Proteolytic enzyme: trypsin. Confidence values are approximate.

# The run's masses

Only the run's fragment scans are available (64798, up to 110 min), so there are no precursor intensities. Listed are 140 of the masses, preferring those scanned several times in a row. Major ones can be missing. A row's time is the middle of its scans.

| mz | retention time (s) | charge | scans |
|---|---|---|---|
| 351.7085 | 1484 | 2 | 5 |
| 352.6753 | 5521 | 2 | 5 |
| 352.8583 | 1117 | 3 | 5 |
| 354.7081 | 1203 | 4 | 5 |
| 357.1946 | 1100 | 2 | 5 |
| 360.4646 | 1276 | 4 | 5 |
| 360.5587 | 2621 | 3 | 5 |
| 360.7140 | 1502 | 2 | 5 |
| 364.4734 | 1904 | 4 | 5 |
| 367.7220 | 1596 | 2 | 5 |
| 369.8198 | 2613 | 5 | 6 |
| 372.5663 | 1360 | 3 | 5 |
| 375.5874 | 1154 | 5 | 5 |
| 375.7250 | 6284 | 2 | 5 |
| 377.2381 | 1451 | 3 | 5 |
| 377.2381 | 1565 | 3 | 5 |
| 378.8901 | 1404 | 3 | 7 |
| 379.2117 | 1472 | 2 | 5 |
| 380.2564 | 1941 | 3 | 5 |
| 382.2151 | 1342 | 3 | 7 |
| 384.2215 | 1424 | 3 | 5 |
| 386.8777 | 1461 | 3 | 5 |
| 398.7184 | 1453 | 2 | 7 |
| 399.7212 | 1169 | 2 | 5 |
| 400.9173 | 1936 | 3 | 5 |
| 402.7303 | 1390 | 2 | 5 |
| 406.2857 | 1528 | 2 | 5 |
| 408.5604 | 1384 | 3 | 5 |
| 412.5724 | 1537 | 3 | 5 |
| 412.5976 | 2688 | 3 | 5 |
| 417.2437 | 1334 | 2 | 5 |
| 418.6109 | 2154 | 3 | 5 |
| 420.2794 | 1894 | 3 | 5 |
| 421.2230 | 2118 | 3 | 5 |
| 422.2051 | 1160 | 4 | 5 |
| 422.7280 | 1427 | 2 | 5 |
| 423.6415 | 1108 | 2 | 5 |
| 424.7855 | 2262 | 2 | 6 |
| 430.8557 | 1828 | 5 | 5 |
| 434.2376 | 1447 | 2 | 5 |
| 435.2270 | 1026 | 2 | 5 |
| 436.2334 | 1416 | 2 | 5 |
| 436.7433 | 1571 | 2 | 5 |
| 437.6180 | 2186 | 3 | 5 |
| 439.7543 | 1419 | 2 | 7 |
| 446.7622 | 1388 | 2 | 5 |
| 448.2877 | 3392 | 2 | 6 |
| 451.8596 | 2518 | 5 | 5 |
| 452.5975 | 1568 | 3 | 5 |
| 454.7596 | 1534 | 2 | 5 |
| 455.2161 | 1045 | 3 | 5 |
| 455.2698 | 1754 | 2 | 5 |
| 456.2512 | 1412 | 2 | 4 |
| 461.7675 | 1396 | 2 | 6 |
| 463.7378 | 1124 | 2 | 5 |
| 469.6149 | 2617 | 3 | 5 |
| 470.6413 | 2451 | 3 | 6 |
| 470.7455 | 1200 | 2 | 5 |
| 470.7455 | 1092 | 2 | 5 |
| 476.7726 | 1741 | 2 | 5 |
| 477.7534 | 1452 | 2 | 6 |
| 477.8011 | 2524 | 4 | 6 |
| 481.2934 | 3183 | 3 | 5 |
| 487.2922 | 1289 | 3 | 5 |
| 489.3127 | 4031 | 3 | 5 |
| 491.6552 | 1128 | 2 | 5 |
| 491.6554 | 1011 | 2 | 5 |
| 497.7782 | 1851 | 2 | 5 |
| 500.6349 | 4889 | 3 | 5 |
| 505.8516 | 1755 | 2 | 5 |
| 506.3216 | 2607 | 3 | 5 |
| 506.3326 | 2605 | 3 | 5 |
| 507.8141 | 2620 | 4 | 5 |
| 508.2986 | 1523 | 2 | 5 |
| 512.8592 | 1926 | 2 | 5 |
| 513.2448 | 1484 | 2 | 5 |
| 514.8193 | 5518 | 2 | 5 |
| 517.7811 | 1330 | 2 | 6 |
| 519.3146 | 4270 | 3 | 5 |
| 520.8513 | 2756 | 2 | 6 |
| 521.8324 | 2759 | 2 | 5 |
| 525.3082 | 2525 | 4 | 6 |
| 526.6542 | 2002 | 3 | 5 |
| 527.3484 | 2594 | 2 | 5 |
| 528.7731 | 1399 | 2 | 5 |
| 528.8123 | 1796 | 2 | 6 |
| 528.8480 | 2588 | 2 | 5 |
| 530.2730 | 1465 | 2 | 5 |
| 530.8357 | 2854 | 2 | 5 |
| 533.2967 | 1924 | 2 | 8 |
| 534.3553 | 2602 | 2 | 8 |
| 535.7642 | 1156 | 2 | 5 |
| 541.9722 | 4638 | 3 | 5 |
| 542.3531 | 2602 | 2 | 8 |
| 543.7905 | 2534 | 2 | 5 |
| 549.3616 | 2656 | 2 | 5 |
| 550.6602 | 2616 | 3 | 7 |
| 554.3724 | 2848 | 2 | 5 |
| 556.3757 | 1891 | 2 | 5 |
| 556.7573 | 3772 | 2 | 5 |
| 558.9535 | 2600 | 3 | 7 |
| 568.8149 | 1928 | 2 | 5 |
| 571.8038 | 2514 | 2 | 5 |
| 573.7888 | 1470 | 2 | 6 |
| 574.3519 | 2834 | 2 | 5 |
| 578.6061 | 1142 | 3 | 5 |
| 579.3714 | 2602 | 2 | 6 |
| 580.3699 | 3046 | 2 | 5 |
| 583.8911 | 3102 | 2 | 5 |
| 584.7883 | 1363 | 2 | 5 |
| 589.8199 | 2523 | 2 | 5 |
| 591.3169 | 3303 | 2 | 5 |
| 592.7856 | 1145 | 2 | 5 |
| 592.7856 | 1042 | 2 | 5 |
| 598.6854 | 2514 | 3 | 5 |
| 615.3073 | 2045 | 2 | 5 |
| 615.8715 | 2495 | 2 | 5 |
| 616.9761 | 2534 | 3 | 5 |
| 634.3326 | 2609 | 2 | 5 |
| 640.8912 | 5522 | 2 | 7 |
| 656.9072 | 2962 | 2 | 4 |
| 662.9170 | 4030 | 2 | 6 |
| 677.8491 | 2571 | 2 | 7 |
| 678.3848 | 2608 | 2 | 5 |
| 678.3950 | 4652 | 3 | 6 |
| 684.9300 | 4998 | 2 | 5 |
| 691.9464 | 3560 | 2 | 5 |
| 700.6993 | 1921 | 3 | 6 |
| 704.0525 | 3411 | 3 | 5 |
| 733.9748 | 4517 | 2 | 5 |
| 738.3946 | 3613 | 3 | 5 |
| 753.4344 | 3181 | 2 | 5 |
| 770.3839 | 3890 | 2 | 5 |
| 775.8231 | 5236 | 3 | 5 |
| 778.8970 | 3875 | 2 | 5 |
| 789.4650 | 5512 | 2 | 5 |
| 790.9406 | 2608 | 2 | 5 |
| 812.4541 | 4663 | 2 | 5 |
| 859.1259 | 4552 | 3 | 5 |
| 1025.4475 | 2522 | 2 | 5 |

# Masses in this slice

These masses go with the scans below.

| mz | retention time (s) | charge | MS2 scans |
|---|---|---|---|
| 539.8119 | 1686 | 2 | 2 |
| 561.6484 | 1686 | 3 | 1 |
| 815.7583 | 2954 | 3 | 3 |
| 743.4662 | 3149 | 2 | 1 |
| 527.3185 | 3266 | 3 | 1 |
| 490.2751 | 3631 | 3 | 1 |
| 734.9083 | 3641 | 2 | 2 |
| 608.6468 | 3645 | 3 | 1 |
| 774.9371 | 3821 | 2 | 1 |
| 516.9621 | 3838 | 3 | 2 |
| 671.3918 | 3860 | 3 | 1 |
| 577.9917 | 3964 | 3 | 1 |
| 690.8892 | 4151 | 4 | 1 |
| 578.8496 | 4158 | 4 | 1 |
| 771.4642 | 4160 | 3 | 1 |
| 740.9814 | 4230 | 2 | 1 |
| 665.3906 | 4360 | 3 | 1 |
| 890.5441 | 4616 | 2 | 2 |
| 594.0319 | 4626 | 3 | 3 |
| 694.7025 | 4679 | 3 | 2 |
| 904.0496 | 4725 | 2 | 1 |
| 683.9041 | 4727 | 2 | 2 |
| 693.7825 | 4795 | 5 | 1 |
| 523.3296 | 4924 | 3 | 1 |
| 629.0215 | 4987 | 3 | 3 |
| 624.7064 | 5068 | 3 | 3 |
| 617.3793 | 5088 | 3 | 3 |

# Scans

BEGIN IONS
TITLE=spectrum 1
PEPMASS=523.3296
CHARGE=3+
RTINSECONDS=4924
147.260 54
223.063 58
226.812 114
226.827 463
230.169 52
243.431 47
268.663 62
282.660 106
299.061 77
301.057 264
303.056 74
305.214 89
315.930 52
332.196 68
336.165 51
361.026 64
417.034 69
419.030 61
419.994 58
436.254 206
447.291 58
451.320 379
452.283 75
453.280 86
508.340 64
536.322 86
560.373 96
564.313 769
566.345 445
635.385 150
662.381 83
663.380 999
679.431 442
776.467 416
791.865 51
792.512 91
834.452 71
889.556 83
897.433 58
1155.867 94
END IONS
First choice: [TMTpro]-MQVILLDK[TMTpro]
Confidence: 0.99
Runners-up: n/a
What each peak is:
663.380 → b3
564.313 → b2
566.345 → y2
679.431 → y3
776.467 → b4
451.320 → y1
436.254 → b1
635.385 → a3
792.512 → y4
305.214 → cleaved tag
536.322 → a2
889.556 → b5

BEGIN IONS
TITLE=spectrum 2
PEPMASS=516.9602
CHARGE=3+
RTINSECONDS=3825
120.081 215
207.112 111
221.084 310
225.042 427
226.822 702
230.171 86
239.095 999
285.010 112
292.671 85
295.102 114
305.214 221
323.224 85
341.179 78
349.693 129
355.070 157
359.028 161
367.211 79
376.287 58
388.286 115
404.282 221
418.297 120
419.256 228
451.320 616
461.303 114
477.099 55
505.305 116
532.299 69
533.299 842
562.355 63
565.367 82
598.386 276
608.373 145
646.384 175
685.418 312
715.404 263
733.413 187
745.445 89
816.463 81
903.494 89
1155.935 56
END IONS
First choice: [TMTpro]-NNISMSFK[TMTpro]
Confidence: 0.99
Runners-up: n/a
What each peak is:
533.299 → b2
451.320 → y1
685.418 → y3
598.386 → y2
715.404 → b4-H2O
419.256 → b1
305.214 → cleaved tag
120.081 → imm F
733.413 → b4
646.384 → b3
505.305 → a2
903.494 → y5
816.463 → y4

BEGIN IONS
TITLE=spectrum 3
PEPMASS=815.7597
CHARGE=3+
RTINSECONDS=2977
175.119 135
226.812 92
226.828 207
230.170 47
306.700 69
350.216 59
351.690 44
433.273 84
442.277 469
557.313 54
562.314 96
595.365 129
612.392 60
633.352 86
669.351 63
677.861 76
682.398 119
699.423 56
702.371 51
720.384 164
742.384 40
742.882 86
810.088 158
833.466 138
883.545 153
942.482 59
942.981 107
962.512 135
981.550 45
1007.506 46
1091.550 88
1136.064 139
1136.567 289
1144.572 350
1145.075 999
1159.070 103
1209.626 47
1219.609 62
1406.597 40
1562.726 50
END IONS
First choice: [TMTpro]-QQ[Deamidated]ASLEEQNNDALSPAIRR
Confidence: 0.95
Runners-up: n/a
What each peak is:
442.277 → y8++
720.384 → b4
810.088 → p-NH3+++
883.545 → y8
833.466 → b5
962.512 → b6
175.119 → y1
595.365 → y5-NH3
682.398 → y6-NH3
942.981 → y17++ 13C
562.314 → b2
1091.550 → b7
633.352 → b3
433.273 → b1
677.861 → y12++
306.700 → y5++
669.351 → y12-NH3++
1219.609 → b8
612.392 → y5
942.482 → y17++
350.216 → y6++
699.423 → y6
702.371 → b4-H2O
1562.726 → b11
1209.626 → y11-NH3
981.550 → y9-NH3
742.384 → y13++

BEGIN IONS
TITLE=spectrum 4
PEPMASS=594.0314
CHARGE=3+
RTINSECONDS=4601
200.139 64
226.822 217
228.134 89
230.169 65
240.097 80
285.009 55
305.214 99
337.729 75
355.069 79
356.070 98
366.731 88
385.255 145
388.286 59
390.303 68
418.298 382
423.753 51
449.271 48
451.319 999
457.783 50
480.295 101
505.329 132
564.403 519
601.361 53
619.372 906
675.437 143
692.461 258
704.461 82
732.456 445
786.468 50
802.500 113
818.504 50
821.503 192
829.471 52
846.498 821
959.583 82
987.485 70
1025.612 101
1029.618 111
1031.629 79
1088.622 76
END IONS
First choice: [TMTpro]-ISNLNIEQLK[TMTpro]
Confidence: 0.99
Runners-up: n/a
What each peak is:
451.319 → y1
619.372 → b3
846.498 → b5
564.403 → y2
732.456 → b4
418.298 → b1
692.461 → y3
821.503 → y4
675.437 → y3-NH3
505.329 → b2
305.214 → cleaved tag
228.134 → NL internal
959.583 → b6
704.461 → a4
1088.622 → b7
390.303 → a1
200.139 → NL-CO internal
601.361 → b3-H2O
829.471 → b5-NH3
818.504 → a5

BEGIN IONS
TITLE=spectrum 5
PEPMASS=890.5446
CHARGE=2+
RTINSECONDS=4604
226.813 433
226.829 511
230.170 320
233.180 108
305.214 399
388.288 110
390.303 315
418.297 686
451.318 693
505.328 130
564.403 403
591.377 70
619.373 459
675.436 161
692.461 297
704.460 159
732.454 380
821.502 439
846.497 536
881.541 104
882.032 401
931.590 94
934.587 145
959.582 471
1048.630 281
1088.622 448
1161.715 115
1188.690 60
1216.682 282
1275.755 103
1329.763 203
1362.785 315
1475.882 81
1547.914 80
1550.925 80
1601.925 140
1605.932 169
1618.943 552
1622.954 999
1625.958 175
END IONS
Same neutral mass as scan 4, at another charge and at about the same time. Recurring here: that scan's b4, b5, b6, b7, y1, y2, y3 and y4.
First choice: [TMTpro]-ISNLNIEQLK[TMTpro]
Confidence: 0.99
Runners-up: n/a
What each peak is:
451.318 → y1
418.297 → b1
846.497 → b5
959.582 → b6
619.373 → b3
1088.622 → b7
821.502 → y4
564.403 → y2
882.032 → p-NH3++
305.214 → cleaved tag
732.454 → b4
390.303 → a1
1362.785 → y9
692.461 → y3
1216.682 → b8
1048.630 → y6
1329.763 → b9
675.436 → y3-NH3
704.460 → a4
934.587 → y5
505.328 → b2
1161.715 → y7
881.541 → p-H2O++
1275.755 → y8
931.590 → a6
591.377 → a3
1188.690 → a8

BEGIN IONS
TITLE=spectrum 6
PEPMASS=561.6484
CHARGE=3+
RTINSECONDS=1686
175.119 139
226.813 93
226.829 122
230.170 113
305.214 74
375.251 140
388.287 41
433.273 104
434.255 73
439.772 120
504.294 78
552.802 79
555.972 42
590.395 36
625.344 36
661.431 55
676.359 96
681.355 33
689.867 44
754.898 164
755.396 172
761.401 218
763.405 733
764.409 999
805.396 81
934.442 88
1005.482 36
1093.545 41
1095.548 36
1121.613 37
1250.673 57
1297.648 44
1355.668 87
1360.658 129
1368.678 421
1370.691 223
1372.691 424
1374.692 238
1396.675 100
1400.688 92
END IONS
First choice: [TMTpro]-Q[Deamidated]QNEEAAK[TMTpro]R
Confidence: 0.60
Runners-up: [TMTpro]-QQN[Deamidated]EEAAK[TMTpro]R 0.20; [TMTpro]-QQ[Deamidated]NEEAAK[TMTpro]R 0.15
Localization is not certain.
What each peak is (best match):
375.251 → y4++
175.119 → y1
439.772 → y5++
676.359 → b3
934.442 → b5
805.396 → b4
552.802 → y7-NH3++
504.294 → y6++
305.214 → cleaved tag
434.255 → b1
661.431 → y3-NH3
555.972 → p-NH3+++
1121.613 → y7
590.395 → y2-NH3
1005.482 → b6
625.344 → y8++

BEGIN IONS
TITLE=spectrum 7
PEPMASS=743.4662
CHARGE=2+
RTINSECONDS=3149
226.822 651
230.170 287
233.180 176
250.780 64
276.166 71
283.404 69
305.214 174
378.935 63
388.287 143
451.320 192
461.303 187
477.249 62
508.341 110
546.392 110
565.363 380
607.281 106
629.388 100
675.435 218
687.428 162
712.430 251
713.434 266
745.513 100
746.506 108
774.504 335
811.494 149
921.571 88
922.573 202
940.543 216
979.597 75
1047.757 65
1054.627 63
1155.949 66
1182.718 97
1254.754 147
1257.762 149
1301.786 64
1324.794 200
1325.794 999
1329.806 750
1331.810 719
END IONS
First choice: LK[TMTpro]EVFGGK[TMTpro]
Confidence: 0.99
Runners-up: n/a
What each peak is:
565.363 → y3
774.504 → b4
712.430 → y4
675.435 → b3
940.543 → y6
451.320 → y1
305.214 → cleaved tag
811.494 → y5
508.341 → y2
546.392 → b2
746.506 → a4
921.571 → b5

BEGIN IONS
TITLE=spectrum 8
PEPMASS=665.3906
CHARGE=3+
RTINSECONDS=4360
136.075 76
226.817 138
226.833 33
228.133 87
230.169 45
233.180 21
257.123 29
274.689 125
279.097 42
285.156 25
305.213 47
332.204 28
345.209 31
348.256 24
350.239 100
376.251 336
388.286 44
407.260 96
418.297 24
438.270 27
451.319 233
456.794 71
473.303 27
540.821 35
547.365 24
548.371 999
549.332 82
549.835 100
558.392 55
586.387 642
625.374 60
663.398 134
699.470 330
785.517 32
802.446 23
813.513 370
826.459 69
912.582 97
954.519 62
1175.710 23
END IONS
First choice: [TMTpro]-APLLNVQGAYDPK[TMTpro]
Confidence: 0.99
Runners-up: n/a
What each peak is:
548.371 → y2
586.387 → b3
813.513 → b5
376.251 → b1
699.470 → b4
451.319 → y1
663.398 → y3
274.689 → y2++
912.582 → b6
228.133 → LN internal
136.075 → imm Y
826.459 → y4
954.519 → y6
558.392 → a3
305.213 → cleaved tag
279.097 → YD internal
785.517 → a5
257.123 → QGA internal
332.204 → y3++
473.303 → b2
438.270 → PLLN internal
285.156 → VQG internal
348.256 → a1

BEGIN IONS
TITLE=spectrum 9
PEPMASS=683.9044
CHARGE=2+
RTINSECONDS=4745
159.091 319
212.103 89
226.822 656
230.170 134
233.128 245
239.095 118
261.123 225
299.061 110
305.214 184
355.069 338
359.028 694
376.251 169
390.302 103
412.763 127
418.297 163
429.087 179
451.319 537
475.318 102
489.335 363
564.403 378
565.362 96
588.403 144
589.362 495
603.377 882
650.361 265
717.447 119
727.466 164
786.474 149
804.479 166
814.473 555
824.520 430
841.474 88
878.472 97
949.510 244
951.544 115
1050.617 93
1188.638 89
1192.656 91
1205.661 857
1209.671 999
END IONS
First choice: [TMTpro]-LAVESFLQR
Confidence: 0.99
Runners-up: n/a
What each peak is:
489.335 → b2
650.361 → y5
949.510 → y8
305.214 → cleaved tag
804.479 → b5
418.297 → b1
786.474 → b5-H2O
588.403 → b3
717.447 → b4
951.544 → b6
390.302 → a1
878.472 → y7
Probable second peptide in the scan: [TMTpro]-ALNPNWPEPYIK[TMTpro], charge 3, m/z 684.06; its peaks: y1 451.319, y2 564.403, b3 603.377, y3 727.466, b5 814.473, y4 824.520, y6 1050.617

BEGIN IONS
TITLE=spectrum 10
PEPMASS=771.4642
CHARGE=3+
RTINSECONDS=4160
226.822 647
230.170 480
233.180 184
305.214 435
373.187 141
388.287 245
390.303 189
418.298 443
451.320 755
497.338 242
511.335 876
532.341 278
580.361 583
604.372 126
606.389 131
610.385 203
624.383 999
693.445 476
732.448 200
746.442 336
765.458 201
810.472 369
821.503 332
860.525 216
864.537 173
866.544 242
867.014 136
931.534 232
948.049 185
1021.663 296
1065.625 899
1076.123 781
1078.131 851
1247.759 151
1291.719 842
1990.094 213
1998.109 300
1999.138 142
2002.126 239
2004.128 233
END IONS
First choice: [TMTpro]-LNGK[TMTpro]PEPFQLEK[TMTpro]
Confidence: 0.99
Runners-up: n/a
What each peak is:
624.383 → b6++
1065.625 → y6
511.335 → b4++
1291.719 → y8
451.320 → y1
580.361 → y2
693.445 → y3
418.298 → b1
305.214 → cleaved tag
810.472 → b9++
746.442 → b8++
821.503 → y4
1021.663 → b4
532.341 → b2
931.534 → b11++
765.458 → p-H2O+++
390.303 → a1
948.049 → y11++
1247.759 → b6
373.187 → PFQ internal
867.014 → b10++
604.372 → NGK[TMTpro] internal

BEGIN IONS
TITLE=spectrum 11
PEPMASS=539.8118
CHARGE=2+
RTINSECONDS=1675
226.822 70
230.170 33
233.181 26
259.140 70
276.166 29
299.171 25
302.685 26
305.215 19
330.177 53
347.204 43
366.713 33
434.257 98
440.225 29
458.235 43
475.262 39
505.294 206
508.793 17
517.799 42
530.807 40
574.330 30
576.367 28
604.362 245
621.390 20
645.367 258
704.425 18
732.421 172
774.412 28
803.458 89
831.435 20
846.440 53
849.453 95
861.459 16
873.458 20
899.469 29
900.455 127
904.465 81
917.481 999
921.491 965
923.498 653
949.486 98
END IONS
First choice: [TMTpro]-EAVQATR
Confidence: 0.99
Runners-up: n/a
What each peak is:
645.367 → y6
604.362 → b3
505.294 → b2
732.421 → b4
434.257 → b1
803.458 → b5
259.140 → y2-NH3
330.177 → y3-NH3
347.204 → y3
458.235 → y4-NH3
530.807 → p-H2O++
475.262 → y4
574.330 → y5
276.166 → y2
576.367 → a3
299.171 → AVQ internal
305.215 → cleaved tag
704.425 → a4

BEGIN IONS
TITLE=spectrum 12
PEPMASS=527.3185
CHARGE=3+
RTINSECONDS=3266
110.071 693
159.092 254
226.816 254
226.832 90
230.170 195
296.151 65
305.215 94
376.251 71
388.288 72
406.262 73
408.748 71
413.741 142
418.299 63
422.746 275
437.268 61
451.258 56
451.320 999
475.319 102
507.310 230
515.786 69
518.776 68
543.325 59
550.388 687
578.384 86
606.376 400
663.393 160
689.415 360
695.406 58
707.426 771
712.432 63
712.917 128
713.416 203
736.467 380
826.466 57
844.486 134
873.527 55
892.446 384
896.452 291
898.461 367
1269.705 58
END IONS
First choice: [TMTpro]-TTVTHWVK[TMTpro]
Confidence: 0.99
Runners-up: n/a
What each peak is:
451.320 → y1
707.426 → b4
110.071 → imm H
550.388 → y2
606.376 → b3
736.467 → y3
689.415 → b4-H2O
422.746 → b5++
159.092 → imm W
507.310 → b2
413.741 → b5-H2O++
844.486 → b5
305.215 → cleaved tag
578.384 → a3
406.262 → b1
515.786 → b6++
437.268 → y4++
873.527 → y4

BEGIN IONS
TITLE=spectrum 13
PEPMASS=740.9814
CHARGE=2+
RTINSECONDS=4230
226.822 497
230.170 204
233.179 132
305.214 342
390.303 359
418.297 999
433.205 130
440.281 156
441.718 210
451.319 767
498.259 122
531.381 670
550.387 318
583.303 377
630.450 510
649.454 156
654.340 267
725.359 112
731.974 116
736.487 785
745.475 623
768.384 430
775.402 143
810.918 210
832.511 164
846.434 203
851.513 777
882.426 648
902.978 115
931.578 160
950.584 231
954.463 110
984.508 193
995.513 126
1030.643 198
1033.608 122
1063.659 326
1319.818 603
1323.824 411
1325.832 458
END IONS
First choice: [TMTpro]-ILVN[Deamidated]SVVK[TMTpro]
Confidence: 0.99
Runners-up: n/a
What each peak is:
418.297 → b1
736.487 → y4
851.513 → y5
451.319 → y1
531.381 → b2
745.475 → b4
630.450 → b3
390.303 → a1
305.214 → cleaved tag
1063.659 → y7
550.387 → y2
950.584 → y6
1030.643 → b7
832.511 → b5
931.578 → b6
649.454 → y3
731.974 → p-H2O++

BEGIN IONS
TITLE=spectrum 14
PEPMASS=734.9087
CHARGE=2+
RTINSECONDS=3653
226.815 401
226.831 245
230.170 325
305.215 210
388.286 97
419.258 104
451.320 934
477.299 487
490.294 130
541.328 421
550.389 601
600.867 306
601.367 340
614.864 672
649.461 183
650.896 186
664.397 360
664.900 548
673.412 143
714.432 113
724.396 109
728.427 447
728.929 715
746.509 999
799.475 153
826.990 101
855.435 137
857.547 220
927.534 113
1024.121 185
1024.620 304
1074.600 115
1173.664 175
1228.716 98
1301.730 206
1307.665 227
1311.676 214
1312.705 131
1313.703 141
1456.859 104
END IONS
First choice: [TMTpro]-NASFMYK[TMTpro]
Confidence: 0.90
Runners-up: n/a
What each peak is:
451.320 → y1
305.215 → cleaved tag
855.435 → b5
490.294 → b2
724.396 → b4
419.258 → b1

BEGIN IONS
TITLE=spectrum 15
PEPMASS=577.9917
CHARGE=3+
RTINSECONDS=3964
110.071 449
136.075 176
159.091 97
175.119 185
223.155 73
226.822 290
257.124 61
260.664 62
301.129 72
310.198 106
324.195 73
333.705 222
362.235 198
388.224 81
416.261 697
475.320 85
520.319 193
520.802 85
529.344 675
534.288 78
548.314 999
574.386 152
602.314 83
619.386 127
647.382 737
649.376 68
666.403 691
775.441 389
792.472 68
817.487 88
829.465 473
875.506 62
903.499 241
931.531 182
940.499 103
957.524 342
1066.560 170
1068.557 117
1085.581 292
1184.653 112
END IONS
First choice: [TMTpro]-GWVQQYHIGALR
Confidence: 0.99
Runners-up: n/a
What each peak is:
548.314 → b2
647.382 → b3
416.261 → y4
666.403 → y6
529.344 → y5
829.465 → y7
110.071 → imm H
775.441 → b4
957.524 → y8
1085.581 → y9
903.499 → b5
333.705 → y6++
362.235 → b1
520.319 → a2
175.119 → y1
136.075 → imm Y
1066.560 → b6
619.386 → a3
1068.557 → y9-NH3
1184.653 → y10
940.499 → y8-NH3
159.091 → imm W
602.314 → b7++
301.129 → YH internal
649.376 → y6-NH3
875.506 → a5
257.124 → QQ internal

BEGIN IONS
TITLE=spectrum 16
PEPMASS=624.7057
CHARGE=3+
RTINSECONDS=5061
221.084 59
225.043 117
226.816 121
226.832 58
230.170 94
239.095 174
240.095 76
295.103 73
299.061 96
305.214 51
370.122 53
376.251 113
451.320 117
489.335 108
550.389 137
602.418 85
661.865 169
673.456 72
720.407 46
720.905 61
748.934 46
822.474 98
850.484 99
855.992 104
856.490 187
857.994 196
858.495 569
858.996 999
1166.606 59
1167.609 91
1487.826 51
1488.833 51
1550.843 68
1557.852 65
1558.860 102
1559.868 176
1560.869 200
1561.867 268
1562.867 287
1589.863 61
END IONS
First choice: [TMTpro]-AILAAAGIAEDVK[TMTpro] and a sodium ion in place of a proton (+21.982 Da), position not fixed by the fragments
Confidence: 0.40
Runners-up: something unlisted 0.60
What each peak is:
550.389 → y2
451.320 → y1
376.251 → b1
489.335 → b2
602.418 → b3
673.456 → b4
305.214 → cleaved tag
748.934 → y12++

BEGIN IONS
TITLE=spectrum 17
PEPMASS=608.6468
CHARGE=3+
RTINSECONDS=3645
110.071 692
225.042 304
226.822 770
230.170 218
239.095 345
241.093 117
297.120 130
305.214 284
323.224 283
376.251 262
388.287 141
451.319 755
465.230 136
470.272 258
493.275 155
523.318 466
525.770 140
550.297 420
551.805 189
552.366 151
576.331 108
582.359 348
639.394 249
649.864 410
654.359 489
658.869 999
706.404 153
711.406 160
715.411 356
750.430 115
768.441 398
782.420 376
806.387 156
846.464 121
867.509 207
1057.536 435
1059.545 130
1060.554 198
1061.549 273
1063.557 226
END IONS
First choice: no confident match

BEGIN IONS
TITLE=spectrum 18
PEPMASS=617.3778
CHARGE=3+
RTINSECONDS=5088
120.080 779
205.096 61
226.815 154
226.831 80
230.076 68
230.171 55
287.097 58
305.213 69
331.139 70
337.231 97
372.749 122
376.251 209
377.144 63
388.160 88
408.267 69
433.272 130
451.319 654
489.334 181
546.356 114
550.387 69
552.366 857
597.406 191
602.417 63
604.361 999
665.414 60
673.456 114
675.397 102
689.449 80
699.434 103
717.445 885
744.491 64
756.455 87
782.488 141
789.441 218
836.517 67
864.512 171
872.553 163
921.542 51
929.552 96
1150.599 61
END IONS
First choice: [TMTpro]-AILAAAGIAEDVK[TMTpro]
Confidence: 0.99
Runners-up: n/a
What each peak is:
451.319 → y1
376.251 → b1
489.334 → b2
872.553 → b7
673.456 → b4
305.213 → cleaved tag
550.387 → y2
744.491 → b5
602.417 → b3
665.414 → y3

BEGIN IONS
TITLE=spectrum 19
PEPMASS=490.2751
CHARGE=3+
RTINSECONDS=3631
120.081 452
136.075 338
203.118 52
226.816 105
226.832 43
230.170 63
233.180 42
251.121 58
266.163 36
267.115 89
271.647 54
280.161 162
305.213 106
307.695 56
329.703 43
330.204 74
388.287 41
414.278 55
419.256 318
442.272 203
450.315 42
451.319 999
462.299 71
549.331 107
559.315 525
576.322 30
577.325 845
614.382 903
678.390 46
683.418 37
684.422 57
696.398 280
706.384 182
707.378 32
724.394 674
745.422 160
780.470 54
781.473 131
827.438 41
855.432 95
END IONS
Same neutral mass as scan 14, at another charge and at about the same time. Recurring here: that scan's b1, b4, b5 and y1.
First choice: [TMTpro]-NASFMYK[TMTpro]
Confidence: 0.98
Runners-up: n/a
What each peak is:
451.319 → y1
614.382 → y2
577.325 → b3
724.394 → b4
559.315 → b3-H2O
120.081 → imm F
136.075 → imm Y
419.256 → b1
696.398 → a4
706.384 → b4-H2O
745.422 → y3
549.331 → a3
305.213 → cleaved tag
855.432 → b5
462.299 → a2
307.695 → y2++
827.438 → a5

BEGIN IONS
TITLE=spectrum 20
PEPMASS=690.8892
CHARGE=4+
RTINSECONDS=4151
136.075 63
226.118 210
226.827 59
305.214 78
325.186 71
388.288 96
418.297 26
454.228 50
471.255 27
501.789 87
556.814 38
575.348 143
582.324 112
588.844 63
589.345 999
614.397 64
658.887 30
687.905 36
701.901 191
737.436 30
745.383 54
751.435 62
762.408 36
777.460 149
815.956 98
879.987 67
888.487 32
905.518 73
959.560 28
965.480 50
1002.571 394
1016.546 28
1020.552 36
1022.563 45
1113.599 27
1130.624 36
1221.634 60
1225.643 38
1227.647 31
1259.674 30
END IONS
First choice: [TMTpro]-GGYYK[TMTpro]PQVEQPQYNLLVR
Confidence: 0.99
Runners-up: n/a
What each peak is:
589.345 → b5++
1002.571 → y8
226.118 → PQ internal
701.901 → b7++
777.460 → y6
582.324 → b3
815.956 → b9++
501.789 → y8++
305.214 → cleaved tag
905.518 → y7
325.186 → PQV internal
879.987 → b10++
614.397 → y5
136.075 → imm Y
751.435 → b8++
745.383 → b4
454.228 → PQVE internal
1130.624 → y9
888.487 → y7-NH3
1259.674 → y10
1113.599 → y9-NH3

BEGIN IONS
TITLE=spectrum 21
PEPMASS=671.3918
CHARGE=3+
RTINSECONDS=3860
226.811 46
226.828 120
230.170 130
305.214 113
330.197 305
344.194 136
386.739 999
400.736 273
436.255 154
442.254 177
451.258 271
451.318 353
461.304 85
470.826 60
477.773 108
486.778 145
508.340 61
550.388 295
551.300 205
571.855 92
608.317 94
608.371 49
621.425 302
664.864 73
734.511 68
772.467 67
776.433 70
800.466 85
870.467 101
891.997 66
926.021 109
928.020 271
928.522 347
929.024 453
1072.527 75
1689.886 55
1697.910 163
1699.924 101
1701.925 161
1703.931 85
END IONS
First choice: [TMTpro]-GVFFDSDK[TMTpro]GK[TMTpro]
Confidence: 0.90
Runners-up: n/a
What each peak is:
451.318 → y1
305.214 → cleaved tag
870.467 → b5
571.855 → y5++
461.304 → b2
1072.527 → b7
776.433 → y8++
508.340 → y2
470.826 → y3++
608.371 → b3

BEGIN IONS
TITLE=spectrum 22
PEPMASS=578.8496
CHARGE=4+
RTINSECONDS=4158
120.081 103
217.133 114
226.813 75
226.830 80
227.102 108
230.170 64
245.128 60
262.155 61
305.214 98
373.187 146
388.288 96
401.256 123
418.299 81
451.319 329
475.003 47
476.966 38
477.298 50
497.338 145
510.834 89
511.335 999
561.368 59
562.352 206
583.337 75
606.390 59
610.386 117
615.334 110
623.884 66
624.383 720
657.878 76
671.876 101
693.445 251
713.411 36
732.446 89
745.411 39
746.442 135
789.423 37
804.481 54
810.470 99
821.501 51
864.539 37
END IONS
Same neutral mass as scan 10, at another charge and at about the same time. The peaks in common include that scan's b1, b4++, b6++, b8++, b9++, y1, y3 and y4.
First choice: [TMTpro]-LNGK[TMTpro]PEPFQLEK[TMTpro]
Confidence: 0.99
Runners-up: n/a
What each peak is:
511.335 → b4++
624.383 → b6++
451.319 → y1
693.445 → y3
562.352 → y2-H2O
373.187 → PFQ internal
746.442 → b8++
217.133 → PF-CO internal
227.102 → PE internal
120.081 → imm F
810.470 → b9++
305.214 → cleaved tag
418.299 → b1
245.128 → PF internal
561.368 → a3
804.481 → y4-NH3
821.501 → y4

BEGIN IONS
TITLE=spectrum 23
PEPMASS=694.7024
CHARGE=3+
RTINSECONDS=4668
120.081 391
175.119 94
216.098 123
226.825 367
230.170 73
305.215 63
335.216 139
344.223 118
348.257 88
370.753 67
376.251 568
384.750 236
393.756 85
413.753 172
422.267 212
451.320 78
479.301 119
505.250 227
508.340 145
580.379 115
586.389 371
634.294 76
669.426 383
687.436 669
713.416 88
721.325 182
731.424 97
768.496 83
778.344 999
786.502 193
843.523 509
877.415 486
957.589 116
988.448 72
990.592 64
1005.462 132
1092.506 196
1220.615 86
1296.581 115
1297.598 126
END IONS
First choice: [TMTpro]-APLTVGFSQVGSESGWR
Confidence: 0.99
Runners-up: n/a
What each peak is:
778.344 → y7
687.436 → b4
376.251 → b1
843.523 → b6
877.415 → y8
120.081 → imm F
669.426 → b4-H2O
586.389 → b3
505.250 → y4
1092.506 → y10
786.502 → b5
721.325 → y6
216.098 → SQ internal
175.119 → y1
348.257 → a1
768.496 → b5-H2O
634.294 → y5
988.448 → y9-NH3
990.592 → b7
305.215 → cleaved tag

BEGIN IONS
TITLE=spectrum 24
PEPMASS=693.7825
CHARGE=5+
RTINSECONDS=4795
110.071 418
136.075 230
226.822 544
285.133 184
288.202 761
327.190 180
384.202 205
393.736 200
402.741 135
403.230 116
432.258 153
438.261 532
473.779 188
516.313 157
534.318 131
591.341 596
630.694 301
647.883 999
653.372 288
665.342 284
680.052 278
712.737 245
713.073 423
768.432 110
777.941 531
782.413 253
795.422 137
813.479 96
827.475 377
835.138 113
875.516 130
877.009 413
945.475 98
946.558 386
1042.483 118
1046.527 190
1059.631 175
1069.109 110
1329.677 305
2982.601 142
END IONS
First choice: [TMTpro]-NK[TMTpro]SENLPYVVHFVPSVTYEHIDLR
Confidence: 0.99
Runners-up: n/a
What each peak is:
647.883 → b6++
288.202 → y2
591.341 → b5++
777.941 → b8++
713.073 → b13+++ 13C
110.071 → imm H
877.009 → b10++
827.475 → b9++
1329.677 → y11
630.694 → b11+++
653.372 → y5
665.342 → y11++
782.413 → y6
712.737 → b13+++
136.075 → imm Y
384.202 → VHF internal
1046.527 → y8
285.133 → HF internal
327.190 → y5++
516.313 → y4
534.318 → b4++
403.230 → y3
945.475 → y7

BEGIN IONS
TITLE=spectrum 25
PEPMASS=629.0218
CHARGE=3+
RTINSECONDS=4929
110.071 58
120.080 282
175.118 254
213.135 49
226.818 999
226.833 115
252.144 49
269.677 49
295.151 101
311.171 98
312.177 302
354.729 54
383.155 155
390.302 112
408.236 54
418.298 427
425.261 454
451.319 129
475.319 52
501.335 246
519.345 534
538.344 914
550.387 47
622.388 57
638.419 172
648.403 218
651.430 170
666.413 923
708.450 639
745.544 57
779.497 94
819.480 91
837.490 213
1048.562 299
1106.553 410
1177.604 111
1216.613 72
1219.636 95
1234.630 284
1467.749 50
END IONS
First choice: [TMTpro]-ITFID[Dehydrated]GDEGILLHR
Confidence: 0.45
Runners-up: [TMTpro]-ITFIDGD[Dehydrated]EGILLHR 0.45
Localization is not certain.
What each peak is (best match):
666.413 → b3
538.344 → y4
708.450 → y6
519.345 → b2
425.261 → y3
418.298 → b1
1106.553 → y10
312.177 → y2
1048.562 → b7
1234.630 → b9
120.080 → imm F
175.118 → y1
501.335 → b2-H2O
648.403 → b3-H2O
837.490 → y7
638.419 → a3
651.430 → y5
383.155 → ID[Dehydrated]GD internal
390.302 → a1
1177.604 → b8
295.151 → y2-NH3
1219.636 → y11
779.497 → b4
819.480 → y7-H2O
1216.613 → b9-H2O
110.071 → imm H
354.729 → y6++
408.236 → y3-NH3
1467.749 → y13
269.677 → y4++
213.135 → y3++

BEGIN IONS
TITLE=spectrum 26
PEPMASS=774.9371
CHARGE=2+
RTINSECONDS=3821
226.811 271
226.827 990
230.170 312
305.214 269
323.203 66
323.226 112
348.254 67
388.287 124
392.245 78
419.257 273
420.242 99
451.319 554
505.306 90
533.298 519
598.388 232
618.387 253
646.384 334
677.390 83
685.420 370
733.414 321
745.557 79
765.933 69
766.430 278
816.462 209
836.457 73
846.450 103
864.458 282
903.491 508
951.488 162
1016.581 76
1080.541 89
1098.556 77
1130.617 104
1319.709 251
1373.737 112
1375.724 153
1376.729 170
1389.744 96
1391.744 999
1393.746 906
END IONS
The same neutral mass as scan 2, in a different charge state and at about the same time. Shared peaks include that scan's b2, b3, b4, y1, y2, y3, y4 and y5.
First choice: [TMTpro]-NNISMSFK[TMTpro]
Confidence: 0.99
Runners-up: n/a
What each peak is:
451.319 → y1
533.298 → b2
903.491 → y5
685.420 → y3
646.384 → b3
733.414 → b4
864.458 → b5
766.430 → p-NH3++
419.257 → b1
305.214 → cleaved tag
618.387 → a3
598.388 → y2
816.462 → y4
951.488 → b6
1130.617 → y7
846.450 → b5-H2O
505.306 → a2
1080.541 → b7-H2O
1098.556 → b7
1016.581 → y6
836.457 → a5
765.933 → p-H2O++

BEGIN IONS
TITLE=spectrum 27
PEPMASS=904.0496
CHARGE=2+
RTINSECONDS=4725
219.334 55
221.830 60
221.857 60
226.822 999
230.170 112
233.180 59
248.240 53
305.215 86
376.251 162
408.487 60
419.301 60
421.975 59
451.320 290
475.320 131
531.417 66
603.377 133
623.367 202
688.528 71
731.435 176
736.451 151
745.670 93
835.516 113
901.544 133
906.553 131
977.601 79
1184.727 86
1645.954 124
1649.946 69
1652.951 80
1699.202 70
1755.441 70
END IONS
First choice: [TMTpro]-AVQQVAAVLGDK[TMTpro]
Confidence: 0.99
Runners-up: n/a
What each peak is:
451.320 → y1
623.367 → y3
731.435 → b4
376.251 → b1
736.451 → y4
603.377 → b3
901.544 → b6
475.320 → b2
906.553 → y6
835.516 → y5
1184.727 → b9
305.215 → cleaved tag
977.601 → y7

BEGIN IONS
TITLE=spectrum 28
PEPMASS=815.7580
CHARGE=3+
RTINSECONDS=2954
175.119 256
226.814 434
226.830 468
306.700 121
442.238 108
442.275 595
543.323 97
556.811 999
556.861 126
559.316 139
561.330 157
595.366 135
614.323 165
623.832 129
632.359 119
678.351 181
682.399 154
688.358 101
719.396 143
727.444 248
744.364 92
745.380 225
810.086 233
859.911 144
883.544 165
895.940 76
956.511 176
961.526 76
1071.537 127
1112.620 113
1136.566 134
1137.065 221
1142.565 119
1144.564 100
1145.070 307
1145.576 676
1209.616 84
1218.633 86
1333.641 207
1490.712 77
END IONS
The same precursor as scan 3 and at about the same time. A modification may sit on another residue here, which would move the fragments between the two sites. Recurring here: scan 3's y1, y5++, y8 and y8++.
First choice: [TMTpro]-QQASLEEQN[Deamidated]NDALSPAIRR
Confidence: 0.98
Runners-up: n/a
What each peak is:
556.811 → y10++
442.275 → y8++
175.119 → y1
810.086 → p-NH3+++
1333.641 → b9
678.351 → y12++
614.323 → y11++
883.544 → y8
561.330 → b2
682.399 → y6-NH3
719.396 → b4
595.366 → y5-NH3
306.700 → y5++
632.359 → b3
1112.620 → y10
543.323 → b2-H2O
1218.633 → b8
1209.616 → y11-H2O
961.526 → b6

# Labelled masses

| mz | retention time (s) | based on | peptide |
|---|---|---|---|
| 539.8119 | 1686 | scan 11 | [TMTpro]-EAVQATR |
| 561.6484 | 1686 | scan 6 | [TMTpro]-Q[Deamidated]QNEEAAK[TMTpro]R (site uncertain) |
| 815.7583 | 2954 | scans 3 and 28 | [TMTpro]-QQASLEEQN[Deamidated]NDALSPAIRR |
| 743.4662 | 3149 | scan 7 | LK[TMTpro]EVFGGK[TMTpro] |
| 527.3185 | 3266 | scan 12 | [TMTpro]-TTVTHWVK[TMTpro] |
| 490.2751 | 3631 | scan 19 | [TMTpro]-NASFMYK[TMTpro] |
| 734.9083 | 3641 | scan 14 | [TMTpro]-NASFMYK[TMTpro] |
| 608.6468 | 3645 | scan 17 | unassigned |
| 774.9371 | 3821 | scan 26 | [TMTpro]-NNISMSFK[TMTpro] |
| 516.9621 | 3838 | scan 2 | [TMTpro]-NNISMSFK[TMTpro] |
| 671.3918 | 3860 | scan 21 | [TMTpro]-GVFFDSDK[TMTpro]GK[TMTpro] |
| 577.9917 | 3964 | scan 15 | [TMTpro]-GWVQQYHIGALR |
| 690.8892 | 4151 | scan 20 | [TMTpro]-GGYYK[TMTpro]PQVEQPQYNLLVR |
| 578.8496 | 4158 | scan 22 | [TMTpro]-LNGK[TMTpro]PEPFQLEK[TMTpro] |
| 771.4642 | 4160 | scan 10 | [TMTpro]-LNGK[TMTpro]PEPFQLEK[TMTpro] |
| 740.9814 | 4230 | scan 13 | [TMTpro]-ILVN[Deamidated]SVVK[TMTpro] |
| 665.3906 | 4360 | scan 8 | [TMTpro]-APLLNVQGAYDPK[TMTpro] |
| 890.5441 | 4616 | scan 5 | [TMTpro]-ISNLNIEQLK[TMTpro] |
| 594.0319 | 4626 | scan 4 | [TMTpro]-ISNLNIEQLK[TMTpro] |
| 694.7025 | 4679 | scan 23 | [TMTpro]-APLTVGFSQVGSESGWR |
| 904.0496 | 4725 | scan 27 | [TMTpro]-AVQQVAAVLGDK[TMTpro] |
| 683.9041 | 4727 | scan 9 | [TMTpro]-LAVESFLQR |
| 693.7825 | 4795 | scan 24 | [TMTpro]-NK[TMTpro]SENLPYVVHFVPSVTYEHIDLR |
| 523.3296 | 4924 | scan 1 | [TMTpro]-MQVILLDK[TMTpro] |
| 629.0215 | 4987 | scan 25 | [TMTpro]-ITFID[Dehydrated]GDEGILLHR (site uncertain) |
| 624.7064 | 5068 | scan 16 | [TMTpro]-AILAAAGIAEDVK[TMTpro] plus a sodium ion in place of a proton (+21.982 Da), site not determined (only a guess) |
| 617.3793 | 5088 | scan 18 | [TMTpro]-AILAAAGIAEDVK[TMTpro] |